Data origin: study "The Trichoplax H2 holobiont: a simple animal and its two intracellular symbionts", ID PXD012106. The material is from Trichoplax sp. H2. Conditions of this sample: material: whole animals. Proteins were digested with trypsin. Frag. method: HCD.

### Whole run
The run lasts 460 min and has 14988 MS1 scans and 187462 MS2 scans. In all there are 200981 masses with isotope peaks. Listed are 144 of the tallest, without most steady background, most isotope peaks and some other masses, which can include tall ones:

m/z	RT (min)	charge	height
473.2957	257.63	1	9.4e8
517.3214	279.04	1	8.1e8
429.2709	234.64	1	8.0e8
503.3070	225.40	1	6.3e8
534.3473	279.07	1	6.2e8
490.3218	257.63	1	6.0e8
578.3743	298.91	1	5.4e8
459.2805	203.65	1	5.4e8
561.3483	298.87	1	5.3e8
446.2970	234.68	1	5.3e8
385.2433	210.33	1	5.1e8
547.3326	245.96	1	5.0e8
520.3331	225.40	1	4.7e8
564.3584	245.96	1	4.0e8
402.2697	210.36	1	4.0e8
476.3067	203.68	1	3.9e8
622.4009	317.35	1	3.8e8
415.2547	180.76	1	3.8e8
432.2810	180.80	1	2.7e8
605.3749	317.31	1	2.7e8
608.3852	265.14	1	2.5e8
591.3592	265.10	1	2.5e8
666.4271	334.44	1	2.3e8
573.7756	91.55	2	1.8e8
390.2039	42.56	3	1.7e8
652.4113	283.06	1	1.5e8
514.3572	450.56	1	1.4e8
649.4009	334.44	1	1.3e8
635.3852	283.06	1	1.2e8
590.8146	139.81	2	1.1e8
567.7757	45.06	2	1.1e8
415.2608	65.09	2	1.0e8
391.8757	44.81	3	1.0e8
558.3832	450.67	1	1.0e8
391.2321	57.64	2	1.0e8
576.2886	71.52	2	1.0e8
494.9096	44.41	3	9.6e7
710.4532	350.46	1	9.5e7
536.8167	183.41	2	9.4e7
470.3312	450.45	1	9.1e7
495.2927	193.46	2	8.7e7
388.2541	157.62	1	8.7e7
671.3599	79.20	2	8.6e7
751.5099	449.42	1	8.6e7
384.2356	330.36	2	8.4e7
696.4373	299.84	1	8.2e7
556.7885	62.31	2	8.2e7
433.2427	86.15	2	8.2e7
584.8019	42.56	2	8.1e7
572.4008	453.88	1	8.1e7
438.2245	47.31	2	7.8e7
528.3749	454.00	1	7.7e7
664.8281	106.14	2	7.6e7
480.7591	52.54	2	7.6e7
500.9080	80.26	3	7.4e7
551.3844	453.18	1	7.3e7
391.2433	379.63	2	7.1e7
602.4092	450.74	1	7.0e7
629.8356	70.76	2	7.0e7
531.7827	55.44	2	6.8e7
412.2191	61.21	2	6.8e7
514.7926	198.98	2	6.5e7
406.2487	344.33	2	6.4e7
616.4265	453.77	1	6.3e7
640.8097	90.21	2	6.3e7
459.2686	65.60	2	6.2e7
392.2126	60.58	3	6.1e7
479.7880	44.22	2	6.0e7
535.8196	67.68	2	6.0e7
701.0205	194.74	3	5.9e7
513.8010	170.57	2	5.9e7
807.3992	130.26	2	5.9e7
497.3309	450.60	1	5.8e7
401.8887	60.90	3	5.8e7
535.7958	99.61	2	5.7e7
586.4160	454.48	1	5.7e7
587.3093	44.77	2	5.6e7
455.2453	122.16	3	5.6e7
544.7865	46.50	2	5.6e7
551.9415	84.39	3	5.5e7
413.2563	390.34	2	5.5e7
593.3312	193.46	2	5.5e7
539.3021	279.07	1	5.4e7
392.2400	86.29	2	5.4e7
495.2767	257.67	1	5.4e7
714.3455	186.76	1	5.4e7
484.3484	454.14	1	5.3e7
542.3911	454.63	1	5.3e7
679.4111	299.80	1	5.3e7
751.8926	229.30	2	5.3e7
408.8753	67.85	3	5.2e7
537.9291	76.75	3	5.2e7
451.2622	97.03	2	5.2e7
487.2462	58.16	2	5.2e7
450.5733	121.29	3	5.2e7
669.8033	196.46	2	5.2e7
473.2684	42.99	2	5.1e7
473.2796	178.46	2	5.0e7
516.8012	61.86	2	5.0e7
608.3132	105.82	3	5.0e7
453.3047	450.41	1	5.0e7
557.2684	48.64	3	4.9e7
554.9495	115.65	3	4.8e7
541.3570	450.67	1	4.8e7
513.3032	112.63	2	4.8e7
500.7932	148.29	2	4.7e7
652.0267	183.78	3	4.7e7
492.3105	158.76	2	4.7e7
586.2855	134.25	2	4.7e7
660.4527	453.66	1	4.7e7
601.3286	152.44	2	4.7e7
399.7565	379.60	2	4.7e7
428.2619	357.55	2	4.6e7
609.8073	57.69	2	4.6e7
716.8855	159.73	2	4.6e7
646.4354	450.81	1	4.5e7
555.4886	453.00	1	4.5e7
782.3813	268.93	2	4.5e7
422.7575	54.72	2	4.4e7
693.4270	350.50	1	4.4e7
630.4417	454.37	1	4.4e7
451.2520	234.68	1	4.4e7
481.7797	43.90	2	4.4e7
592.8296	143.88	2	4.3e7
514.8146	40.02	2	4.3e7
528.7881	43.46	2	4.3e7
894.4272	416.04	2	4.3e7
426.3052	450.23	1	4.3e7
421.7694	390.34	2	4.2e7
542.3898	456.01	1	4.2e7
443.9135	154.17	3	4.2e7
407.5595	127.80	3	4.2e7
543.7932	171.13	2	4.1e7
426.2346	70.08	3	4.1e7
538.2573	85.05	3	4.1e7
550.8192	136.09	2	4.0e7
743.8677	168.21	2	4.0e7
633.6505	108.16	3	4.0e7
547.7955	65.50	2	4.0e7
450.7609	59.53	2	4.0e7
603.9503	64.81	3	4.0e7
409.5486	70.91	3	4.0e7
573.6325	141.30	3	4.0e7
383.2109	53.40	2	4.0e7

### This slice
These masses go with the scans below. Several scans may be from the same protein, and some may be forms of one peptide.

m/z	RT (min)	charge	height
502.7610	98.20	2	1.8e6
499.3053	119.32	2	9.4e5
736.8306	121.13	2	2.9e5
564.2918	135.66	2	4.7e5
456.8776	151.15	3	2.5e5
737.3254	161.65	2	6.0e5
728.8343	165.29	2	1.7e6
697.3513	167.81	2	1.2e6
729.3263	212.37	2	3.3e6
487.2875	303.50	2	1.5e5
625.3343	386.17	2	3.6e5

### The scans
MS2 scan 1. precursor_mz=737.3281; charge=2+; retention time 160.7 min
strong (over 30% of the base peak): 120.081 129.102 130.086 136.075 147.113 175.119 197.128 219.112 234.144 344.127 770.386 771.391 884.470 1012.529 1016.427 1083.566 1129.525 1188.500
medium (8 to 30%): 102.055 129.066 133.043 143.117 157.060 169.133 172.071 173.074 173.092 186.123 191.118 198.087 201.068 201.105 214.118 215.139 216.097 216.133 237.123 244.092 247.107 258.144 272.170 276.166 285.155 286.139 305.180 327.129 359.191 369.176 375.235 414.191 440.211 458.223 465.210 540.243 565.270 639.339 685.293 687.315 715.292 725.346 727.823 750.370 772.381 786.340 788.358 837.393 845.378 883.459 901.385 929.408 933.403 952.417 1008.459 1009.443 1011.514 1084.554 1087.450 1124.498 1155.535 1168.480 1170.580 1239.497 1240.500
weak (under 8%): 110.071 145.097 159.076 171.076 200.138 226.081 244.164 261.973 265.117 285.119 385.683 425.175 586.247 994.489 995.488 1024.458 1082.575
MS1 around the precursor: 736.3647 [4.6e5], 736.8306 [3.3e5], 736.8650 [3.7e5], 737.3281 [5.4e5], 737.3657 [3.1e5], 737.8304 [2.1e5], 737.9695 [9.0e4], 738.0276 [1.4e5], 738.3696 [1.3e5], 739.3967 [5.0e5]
Peptide matches:
- N(+0.98)GITADSVEEM(+15.99)YK | strong, 85%
Peaks accounted for: 102.055 (immonium E), 129.102 (y1-18), 130.086 (y1-17), 136.075 (immonium Y), 147.113 (y1), 258.144 (a3), 286.139 (b3), 369.176 (b4-18), 440.211 (b5-18), 458.223 (b5), 586.247 (y4), 715.292 (y5), 837.393 (y7-64), 901.385 (y7), 952.417 (y8-64), 1016.427 (y8), 1087.450 (y9), 1124.498 (y10-64), 1188.500 (y10)

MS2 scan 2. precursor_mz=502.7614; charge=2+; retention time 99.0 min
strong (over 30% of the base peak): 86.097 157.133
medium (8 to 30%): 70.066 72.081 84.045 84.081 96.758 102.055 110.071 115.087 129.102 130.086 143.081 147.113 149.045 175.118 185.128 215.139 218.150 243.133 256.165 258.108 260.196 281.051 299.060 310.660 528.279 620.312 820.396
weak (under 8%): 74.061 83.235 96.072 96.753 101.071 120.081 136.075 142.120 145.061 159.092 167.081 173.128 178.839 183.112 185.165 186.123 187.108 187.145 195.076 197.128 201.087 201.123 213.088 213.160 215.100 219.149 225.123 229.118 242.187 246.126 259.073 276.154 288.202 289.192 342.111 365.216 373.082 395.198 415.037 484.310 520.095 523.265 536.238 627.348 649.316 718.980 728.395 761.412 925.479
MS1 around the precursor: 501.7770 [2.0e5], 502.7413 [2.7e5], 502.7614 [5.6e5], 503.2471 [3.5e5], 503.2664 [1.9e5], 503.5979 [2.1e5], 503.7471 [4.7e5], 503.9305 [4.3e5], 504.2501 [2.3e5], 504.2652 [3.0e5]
Peptide matches:
- AIAEPSFNR | strong, 90%
Peaks accounted for: 70.066 (immonium P), 84.045 (immonium E-18), 86.097 (immonium L/I), 102.055 (immonium E), 120.081 (immonium F), 157.133 (a2), 175.118 (y1), 185.128 (b2), 256.165 (b3), 310.660 (y5^2), 523.265 (y4), 620.312 (y5), 820.396 (y7)

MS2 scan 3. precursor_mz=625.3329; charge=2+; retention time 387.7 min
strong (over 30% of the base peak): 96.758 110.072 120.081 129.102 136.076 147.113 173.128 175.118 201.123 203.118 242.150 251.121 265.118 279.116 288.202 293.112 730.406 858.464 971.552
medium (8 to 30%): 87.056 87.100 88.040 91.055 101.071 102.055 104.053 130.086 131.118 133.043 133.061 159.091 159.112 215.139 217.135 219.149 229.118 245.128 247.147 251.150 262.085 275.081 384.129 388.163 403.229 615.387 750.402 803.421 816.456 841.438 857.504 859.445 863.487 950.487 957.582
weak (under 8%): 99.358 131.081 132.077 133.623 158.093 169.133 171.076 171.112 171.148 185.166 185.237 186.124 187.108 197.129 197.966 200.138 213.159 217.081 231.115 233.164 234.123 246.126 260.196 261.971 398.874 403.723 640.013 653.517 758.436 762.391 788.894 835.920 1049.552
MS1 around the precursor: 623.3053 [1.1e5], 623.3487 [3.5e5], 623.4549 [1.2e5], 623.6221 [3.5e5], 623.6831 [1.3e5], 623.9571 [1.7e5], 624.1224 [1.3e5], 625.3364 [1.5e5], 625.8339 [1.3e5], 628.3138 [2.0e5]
Peptide matches:
- FMIQDVIDLR | very strong, 99%
Peaks accounted for: 88.040 (immonium D), 101.071 (immonium Q), 104.053 (immonium M), 120.081 (immonium F), 158.093 (y1-17), 175.118 (y1), 251.121 (a2), 279.116 (b2), 288.202 (y2), 403.229 (y3), 615.387 (y5), 730.406 (y6), 841.438 (y7-17), 858.464 (y7), 971.552 (y8)

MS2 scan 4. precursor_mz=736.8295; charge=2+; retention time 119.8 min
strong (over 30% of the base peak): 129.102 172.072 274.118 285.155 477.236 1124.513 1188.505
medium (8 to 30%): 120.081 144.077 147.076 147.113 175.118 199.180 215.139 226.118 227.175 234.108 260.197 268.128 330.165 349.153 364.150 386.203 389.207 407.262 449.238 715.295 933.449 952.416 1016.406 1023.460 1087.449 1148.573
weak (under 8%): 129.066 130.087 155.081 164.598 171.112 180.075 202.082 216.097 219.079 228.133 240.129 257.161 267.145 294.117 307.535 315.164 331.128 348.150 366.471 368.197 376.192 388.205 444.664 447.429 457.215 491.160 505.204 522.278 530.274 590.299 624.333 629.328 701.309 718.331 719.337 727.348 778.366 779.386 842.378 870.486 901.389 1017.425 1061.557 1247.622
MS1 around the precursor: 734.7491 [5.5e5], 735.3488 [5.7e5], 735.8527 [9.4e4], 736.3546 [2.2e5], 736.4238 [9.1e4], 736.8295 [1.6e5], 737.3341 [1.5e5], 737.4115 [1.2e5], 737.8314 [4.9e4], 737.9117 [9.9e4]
Against scan 1, this peptide measures about 1.00 Da lighter. Recurring here: that scan's y1, y5, y7, y9 and y10.
Peptide matches:
- NGITADSVEEM(+15.99)YK | very strong, 99%
Peaks accounted for: 129.102 (y1-18), 130.087 (y1-17), 144.077 (a2), 147.113 (y1), 172.072 (b2), 257.161 (a3), 267.145 (b3-18), 268.128 (b3-17), 285.155 (b3), 386.203 (b4), 457.215 (y3), 715.295 (y5), 901.389 (y7), 1023.460 (y9-64), 1087.449 (y9), 1124.513 (y10-64), 1188.505 (y10)

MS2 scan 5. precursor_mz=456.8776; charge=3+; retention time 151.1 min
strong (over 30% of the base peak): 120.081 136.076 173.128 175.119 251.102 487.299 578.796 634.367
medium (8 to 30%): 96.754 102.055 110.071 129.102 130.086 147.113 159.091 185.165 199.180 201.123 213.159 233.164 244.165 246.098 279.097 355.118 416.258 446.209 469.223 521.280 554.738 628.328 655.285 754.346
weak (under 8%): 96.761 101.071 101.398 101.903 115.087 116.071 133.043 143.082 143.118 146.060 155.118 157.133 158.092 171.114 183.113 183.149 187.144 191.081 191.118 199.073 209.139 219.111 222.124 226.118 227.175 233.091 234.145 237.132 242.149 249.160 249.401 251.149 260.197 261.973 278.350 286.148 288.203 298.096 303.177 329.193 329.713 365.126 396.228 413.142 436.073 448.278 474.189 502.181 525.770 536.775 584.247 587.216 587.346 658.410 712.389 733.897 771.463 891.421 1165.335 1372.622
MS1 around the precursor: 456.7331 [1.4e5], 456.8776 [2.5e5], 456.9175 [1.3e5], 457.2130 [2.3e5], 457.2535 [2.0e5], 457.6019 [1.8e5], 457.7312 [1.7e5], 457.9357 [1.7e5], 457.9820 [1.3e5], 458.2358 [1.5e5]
Peptide matches:
- IFGC(+57.02)HVADYMR | very strong, 99%
Peaks accounted for: 110.071 (immonium H), 120.081 (immonium F), 133.043 (immonium C(cam)), 136.076 (immonium Y), 158.092 (y1-17), 175.119 (y1), 233.164 (a2), 355.118 (internal-GC(+57.02)H), 365.126 (internal-FGC(+57.02)), 446.209 (y7^2), 469.223 (y3), 554.738 (y9^2), 584.247 (y4), 655.285 (y5), 754.346 (y6), 891.421 (y7)

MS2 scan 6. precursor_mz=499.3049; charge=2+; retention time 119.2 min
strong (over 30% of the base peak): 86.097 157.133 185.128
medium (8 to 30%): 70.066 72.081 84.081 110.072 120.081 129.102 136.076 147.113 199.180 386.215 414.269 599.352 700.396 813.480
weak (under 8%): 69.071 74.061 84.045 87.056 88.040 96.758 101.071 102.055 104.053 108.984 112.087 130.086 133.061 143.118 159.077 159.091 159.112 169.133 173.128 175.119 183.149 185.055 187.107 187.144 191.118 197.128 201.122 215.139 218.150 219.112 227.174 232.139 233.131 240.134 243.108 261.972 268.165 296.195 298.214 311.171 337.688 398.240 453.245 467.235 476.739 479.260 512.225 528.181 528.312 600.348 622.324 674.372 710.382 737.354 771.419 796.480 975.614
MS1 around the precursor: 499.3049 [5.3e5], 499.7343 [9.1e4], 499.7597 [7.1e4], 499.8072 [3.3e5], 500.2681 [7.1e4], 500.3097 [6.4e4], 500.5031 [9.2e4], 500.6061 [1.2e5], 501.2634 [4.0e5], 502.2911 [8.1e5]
Peptide matches:
- ALLTANPVAK | very strong, 99%
Peaks accounted for: 70.066 (immonium P), 72.081 (immonium V), 74.061 (immonium T), 84.081 (immonium K-17), 86.097 (immonium L/I), 87.056 (immonium N), 129.102 (y1-18), 130.086 (y1-17), 147.113 (y1), 157.133 (a2), 169.133 (internal-PV-28), 185.128 (b2), 187.144 (internal-LT-28), 197.128 (internal-PV), 199.180 (internal-LL-28), 201.122 (y2-17), 215.139 (internal-LT), 218.150 (y2), 227.174 (internal-LL), 268.165 (internal-PVA), 298.214 (b3), 311.171 (internal-NPV), 398.240 (y8-18^2), 414.269 (y4), 528.312 (y5), 599.352 (y6), 700.396 (y7), 813.480 (y8)

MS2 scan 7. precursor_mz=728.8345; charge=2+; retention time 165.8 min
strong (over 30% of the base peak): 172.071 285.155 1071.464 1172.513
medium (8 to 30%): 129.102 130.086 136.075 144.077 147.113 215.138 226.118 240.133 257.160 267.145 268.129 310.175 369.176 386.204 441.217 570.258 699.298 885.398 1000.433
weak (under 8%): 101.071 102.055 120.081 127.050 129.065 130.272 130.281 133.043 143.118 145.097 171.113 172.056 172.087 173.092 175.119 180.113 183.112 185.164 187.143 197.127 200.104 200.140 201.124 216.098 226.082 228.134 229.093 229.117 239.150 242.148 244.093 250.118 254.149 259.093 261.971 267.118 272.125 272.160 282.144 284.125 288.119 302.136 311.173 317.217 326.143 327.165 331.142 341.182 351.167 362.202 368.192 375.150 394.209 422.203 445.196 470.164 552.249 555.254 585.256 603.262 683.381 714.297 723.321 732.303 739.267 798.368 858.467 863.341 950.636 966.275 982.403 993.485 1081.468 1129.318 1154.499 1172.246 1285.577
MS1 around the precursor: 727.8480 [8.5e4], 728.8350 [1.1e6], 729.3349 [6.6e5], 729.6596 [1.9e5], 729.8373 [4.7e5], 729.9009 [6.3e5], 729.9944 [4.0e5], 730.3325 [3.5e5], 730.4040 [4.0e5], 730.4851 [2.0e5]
Relative to scan 4, this peptide measures about 15.99 Da lighter. Shared peaks include scan 4's b2, b3, b4 and y1. Shifted by that mass: scan 4's y3 to 441.217, y5 to 699.298, y7 to 885.398, y9 to 1071.464, y10 to 1172.513.
Peptide matches:
- NGITADSVEEMYK | very strong, 99%
Peaks accounted for: 102.055 (immonium E), 129.102 (y1-18), 130.086 (y1-17), 136.075 (immonium Y), 143.118 (internal-GI-28), 144.077 (a2), 145.097 (internal-TA-28), 147.113 (y1), 171.113 (internal-GI), 172.071 (b2), 173.092 (internal-TA), 187.143 (internal-IT-28), 197.127 (internal-IT-18), 201.124 (internal-VE-28), 215.138 (internal-IT), 229.117 (internal-VE), 254.149 (internal-GIT-18), 257.160 (a3), 259.093 (internal-EE), 267.145 (b3-18), 268.129 (b3-17), 272.160 (internal-GIT), 284.125 (internal-DSV-18), 285.155 (b3), 288.119 (internal-TAD), 302.136 (internal-DSV), 310.175 (y2), 368.192 (b4-18), 369.176 (b4-17), 375.150 (internal-TADS), 386.204 (b4), 441.217 (y3), 552.249 (y4-18), 570.258 (y4), 699.298 (y5), 798.368 (y6), 885.398 (y7), 1000.433 (y8), 1071.464 (y9), 1154.499 (y10-18), 1172.513 (y10)

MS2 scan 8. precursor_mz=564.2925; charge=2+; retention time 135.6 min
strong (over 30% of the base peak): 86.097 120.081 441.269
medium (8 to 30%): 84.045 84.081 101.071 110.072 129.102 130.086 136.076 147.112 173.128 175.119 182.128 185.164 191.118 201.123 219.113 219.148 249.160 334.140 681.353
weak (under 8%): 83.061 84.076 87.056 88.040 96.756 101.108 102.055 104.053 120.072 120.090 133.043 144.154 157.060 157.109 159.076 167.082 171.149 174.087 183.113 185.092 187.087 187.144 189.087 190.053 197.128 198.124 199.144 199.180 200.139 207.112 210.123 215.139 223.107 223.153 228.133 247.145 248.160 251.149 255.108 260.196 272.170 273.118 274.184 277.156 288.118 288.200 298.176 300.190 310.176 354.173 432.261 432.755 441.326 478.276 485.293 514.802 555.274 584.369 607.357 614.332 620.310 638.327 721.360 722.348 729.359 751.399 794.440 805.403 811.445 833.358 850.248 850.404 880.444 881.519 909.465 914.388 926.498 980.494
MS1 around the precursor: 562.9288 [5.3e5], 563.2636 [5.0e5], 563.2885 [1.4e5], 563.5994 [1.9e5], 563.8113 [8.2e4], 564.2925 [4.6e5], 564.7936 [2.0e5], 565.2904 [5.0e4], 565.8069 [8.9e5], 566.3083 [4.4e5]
Peptide matches:
- FADIGNTVYK | very strong, 99%
Peaks accounted for: 84.081 (immonium K-17), 86.097 (immonium L/I), 87.056 (immonium N), 88.040 (immonium D), 101.108 (immonium K), 120.081 (immonium F), 129.102 (y1-18), 130.086 (y1-17), 136.076 (immonium Y), 147.112 (y1), 173.128 (internal-TV-28), 183.113 (internal-TV-18), 191.118 (a2), 201.123 (internal-TV), 219.113 (b2), 255.108 (internal-GNT-18), 273.118 (internal-GNT), 310.176 (y2), 334.140 (b3), 681.353 (y6), 794.440 (y7), 909.465 (y8), 980.494 (y9)

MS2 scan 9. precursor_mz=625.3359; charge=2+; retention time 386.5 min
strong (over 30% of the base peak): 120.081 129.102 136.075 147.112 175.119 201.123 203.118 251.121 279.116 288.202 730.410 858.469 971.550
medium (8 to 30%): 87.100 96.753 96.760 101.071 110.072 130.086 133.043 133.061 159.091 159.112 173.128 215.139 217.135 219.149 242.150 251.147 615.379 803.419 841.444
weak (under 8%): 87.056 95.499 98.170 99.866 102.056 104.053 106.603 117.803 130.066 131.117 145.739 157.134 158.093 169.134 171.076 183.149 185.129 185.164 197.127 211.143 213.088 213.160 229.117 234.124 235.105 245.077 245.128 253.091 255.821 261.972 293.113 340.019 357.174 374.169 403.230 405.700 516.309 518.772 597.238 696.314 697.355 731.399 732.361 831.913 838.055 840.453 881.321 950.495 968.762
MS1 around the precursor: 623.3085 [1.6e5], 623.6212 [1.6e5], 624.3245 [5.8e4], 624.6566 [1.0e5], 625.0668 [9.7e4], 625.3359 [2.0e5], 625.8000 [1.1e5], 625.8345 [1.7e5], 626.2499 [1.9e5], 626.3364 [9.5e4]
Same precursor as scan 3. Recurring here: that scan's b2, y1, y2, y3, y5, y6, y7 and y8.
Peptide matches:
- FMIQDVIDLR | very strong, 99%
Peaks accounted for: 101.071 (immonium Q), 104.053 (immonium M), 120.081 (immonium F), 158.093 (y1-17), 175.119 (y1), 185.164 (internal-VI-28), 201.123 (internal-ID-28), 213.160 (internal-VI), 229.117 (internal-ID), 242.150 (internal-IQ), 251.121 (a2), 279.116 (b2), 288.202 (y2), 357.174 (internal-IQD), 403.230 (y3), 516.309 (y4), 615.379 (y5), 730.410 (y6), 840.453 (y7-18), 841.444 (y7-17), 858.469 (y7), 971.550 (y8)

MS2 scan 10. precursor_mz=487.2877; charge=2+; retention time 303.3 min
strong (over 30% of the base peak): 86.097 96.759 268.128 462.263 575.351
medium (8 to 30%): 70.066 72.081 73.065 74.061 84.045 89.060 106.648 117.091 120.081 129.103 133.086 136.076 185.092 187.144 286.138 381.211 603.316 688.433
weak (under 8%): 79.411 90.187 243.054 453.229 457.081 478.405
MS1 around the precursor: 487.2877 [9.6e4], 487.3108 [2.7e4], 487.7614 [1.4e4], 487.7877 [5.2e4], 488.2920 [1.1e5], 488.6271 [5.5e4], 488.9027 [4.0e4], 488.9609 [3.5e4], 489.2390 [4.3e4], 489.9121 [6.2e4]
Peptide matches:
- (+42.01)-AATLLSSLR | very strong, 99%
Peaks accounted for: 74.061 (immonium T), 86.097 (immonium L/I), 185.092 (b2), 268.128 (b3-18), 286.138 (b3), 381.211 (b4-18), 462.263 (y4), 575.351 (y5), 688.433 (y6)

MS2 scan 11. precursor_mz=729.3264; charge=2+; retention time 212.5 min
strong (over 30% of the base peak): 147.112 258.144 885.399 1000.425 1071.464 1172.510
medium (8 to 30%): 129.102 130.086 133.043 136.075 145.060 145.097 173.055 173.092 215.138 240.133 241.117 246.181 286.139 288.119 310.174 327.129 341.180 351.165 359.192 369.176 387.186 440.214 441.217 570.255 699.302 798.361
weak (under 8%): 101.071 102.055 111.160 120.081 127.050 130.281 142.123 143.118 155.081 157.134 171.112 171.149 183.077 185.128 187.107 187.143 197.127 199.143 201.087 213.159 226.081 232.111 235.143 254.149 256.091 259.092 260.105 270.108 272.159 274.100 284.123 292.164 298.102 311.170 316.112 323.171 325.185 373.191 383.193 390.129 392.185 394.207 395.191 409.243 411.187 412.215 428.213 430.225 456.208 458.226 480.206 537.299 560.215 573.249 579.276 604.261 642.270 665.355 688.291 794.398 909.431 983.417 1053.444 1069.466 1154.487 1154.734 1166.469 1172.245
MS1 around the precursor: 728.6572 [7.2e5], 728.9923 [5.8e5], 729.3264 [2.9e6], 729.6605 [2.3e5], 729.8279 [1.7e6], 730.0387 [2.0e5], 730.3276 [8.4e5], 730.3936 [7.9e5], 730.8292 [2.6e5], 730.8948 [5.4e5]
Against scan 7, the neutral mass is about 0.98 Da heavier. The peaks in common include that scan's y3, y4, y5, y6, y7, y8, y9 and y10. Moved by the same mass: scan 7's b2 to 173.055, b3 to 286.139, b4 to 387.186.
Peptide matches:
- N(+0.98)GITADSVEEMYK | very strong, 99%
Peaks accounted for: 102.055 (immonium E), 129.102 (y1-18), 130.086 (y1-17), 136.075 (immonium Y), 143.118 (internal-GI-28), 145.060 (a2), 145.097 (internal-TA-28), 147.112 (y1), 155.081 (internal-TA-18), 171.112 (internal-GI), 173.055 (b2), 173.092 (internal-TA), 187.107 (internal-SV), 187.143 (internal-IT-28), 197.127 (internal-IT-18), 215.138 (internal-IT), 254.149 (internal-GIT-18), 256.091 (internal-ADS-18), 258.144 (a3), 259.092 (internal-EE), 270.108 (internal-TAD-18), 272.159 (internal-GIT), 274.100 (internal-ADS), 286.139 (b3), 288.119 (internal-TAD), 292.164 (y2-18), 310.174 (y2), 359.192 (a4), 369.176 (b4-18), 387.186 (b4), 390.129 (internal-EEM), 430.225 (a5), 440.214 (b5-18), 441.217 (y3), 458.226 (b5), 570.255 (y4), 573.249 (b6), 642.270 (b7-18), 699.302 (y5), 798.361 (y6), 885.399 (y7), 1000.425 (y8), 1053.444 (y9-18), 1071.464 (y9), 1172.510 (y10)

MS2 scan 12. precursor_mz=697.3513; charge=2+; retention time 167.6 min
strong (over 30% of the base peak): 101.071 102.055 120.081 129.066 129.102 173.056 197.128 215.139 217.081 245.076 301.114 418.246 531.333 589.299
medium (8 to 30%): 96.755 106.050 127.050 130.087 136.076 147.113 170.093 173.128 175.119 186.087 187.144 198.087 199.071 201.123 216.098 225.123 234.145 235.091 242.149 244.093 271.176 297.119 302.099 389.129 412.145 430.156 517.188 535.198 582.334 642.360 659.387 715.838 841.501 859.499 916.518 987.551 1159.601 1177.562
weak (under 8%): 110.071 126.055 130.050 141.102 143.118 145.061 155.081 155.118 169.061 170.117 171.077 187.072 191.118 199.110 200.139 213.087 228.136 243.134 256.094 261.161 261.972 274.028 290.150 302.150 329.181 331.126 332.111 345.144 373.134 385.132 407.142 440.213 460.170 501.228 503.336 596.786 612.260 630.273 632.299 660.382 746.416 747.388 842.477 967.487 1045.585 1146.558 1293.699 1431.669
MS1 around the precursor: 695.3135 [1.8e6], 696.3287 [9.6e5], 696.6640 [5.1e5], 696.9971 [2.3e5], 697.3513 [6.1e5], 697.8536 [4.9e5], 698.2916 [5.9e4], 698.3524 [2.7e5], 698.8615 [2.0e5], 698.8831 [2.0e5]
Peptide matches:
- KAAFLQSLGAGDES | very strong, 99%
Peaks accounted for: 101.071 (immonium Q), 102.055 (immonium E), 106.050 (y1), 120.081 (immonium F), 186.087 (internal-GAG), 200.139 (b2), 217.081 (y2-18), 235.091 (y2), 242.149 (internal-LGA), 244.093 (internal-AGD), 271.176 (b3), 290.150 (internal-AAF), 301.114 (internal-GAGD), 302.099 (internal-GDE), 329.181 (internal-LQS), 332.111 (y3-18), 373.134 (internal-AGDE), 389.129 (y4-18), 407.142 (y4), 418.246 (b4), 460.170 (y5-18), 503.336 (a5), 517.188 (y6-18), 531.333 (b5), 535.198 (y6), 630.273 (y7-18), 642.360 (b6-17), 659.387 (b6), 746.416 (b7), 841.501 (b8-18), 842.477 (b8-17), 859.499 (b8), 916.518 (b9), 987.551 (b10), 1159.601 (b12)

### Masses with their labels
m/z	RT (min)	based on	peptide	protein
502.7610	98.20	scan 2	AIAEPSFNR	MIF4G domain-containing protein (B3S0B4)
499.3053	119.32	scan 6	ALLTANPVAK	Uridine 5'-monophosphate synthase (B3RJP1)
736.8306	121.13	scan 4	NGITADSVEEM(+15.99)YK	Large ribosomal subunit protein uL18 (B3RNF8)
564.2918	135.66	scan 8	FADIGNTVYK	Uridine 5'-monophosphate synthase (B3RJP1)
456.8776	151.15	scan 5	IFGC(+57.02)HVADYMR	Large ribosomal subunit protein uL18 (B3RNF8)
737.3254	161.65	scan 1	N(+0.98)GITADSVEEM(+15.99)YK	Large ribosomal subunit protein uL18 (B3RNF8)
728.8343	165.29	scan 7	NGITADSVEEMYK	Large ribosomal subunit protein uL18 (B3RNF8)
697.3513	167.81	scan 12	KAAFLQSLGAGDES	Large ribosomal subunit protein uL18 (B3RNF8)
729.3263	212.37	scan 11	N(+0.98)GITADSVEEMYK	Large ribosomal subunit protein uL18 (B3RNF8)
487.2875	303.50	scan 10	(+42.01)-AATLLSSLR	Uridine 5'-monophosphate synthase (B3RJP1)
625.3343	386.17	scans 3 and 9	FMIQDVIDLR	MIF4G domain-containing protein (B3S0B4)

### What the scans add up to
- Scans 1, 4, 5, 7, 11 and 12: 3 peptides of Large ribosomal subunit protein uL18 (TRIADDRAFT_37180, B3RNF8, Trichoplax adhaerens). These scans cover residues 199-209, 229-241 and 284-297 of its 297 residues.
- Scans 2, 3 and 9: 2 peptides of MIF4G domain-containing protein (TRIADDRAFT_5699, B3S0B4, Trichoplax adhaerens). These scans cover residues 46-54 and 225-234 of its 256 residues.
- Scans 6, 8 and 10: 3 peptides of Uridine 5'-monophosphate synthase (TRIADDRAFT_51535, B3RJP1, Trichoplax adhaerens). These scans cover residues 2-10, 233-242 and 318-327 of its 480 residues.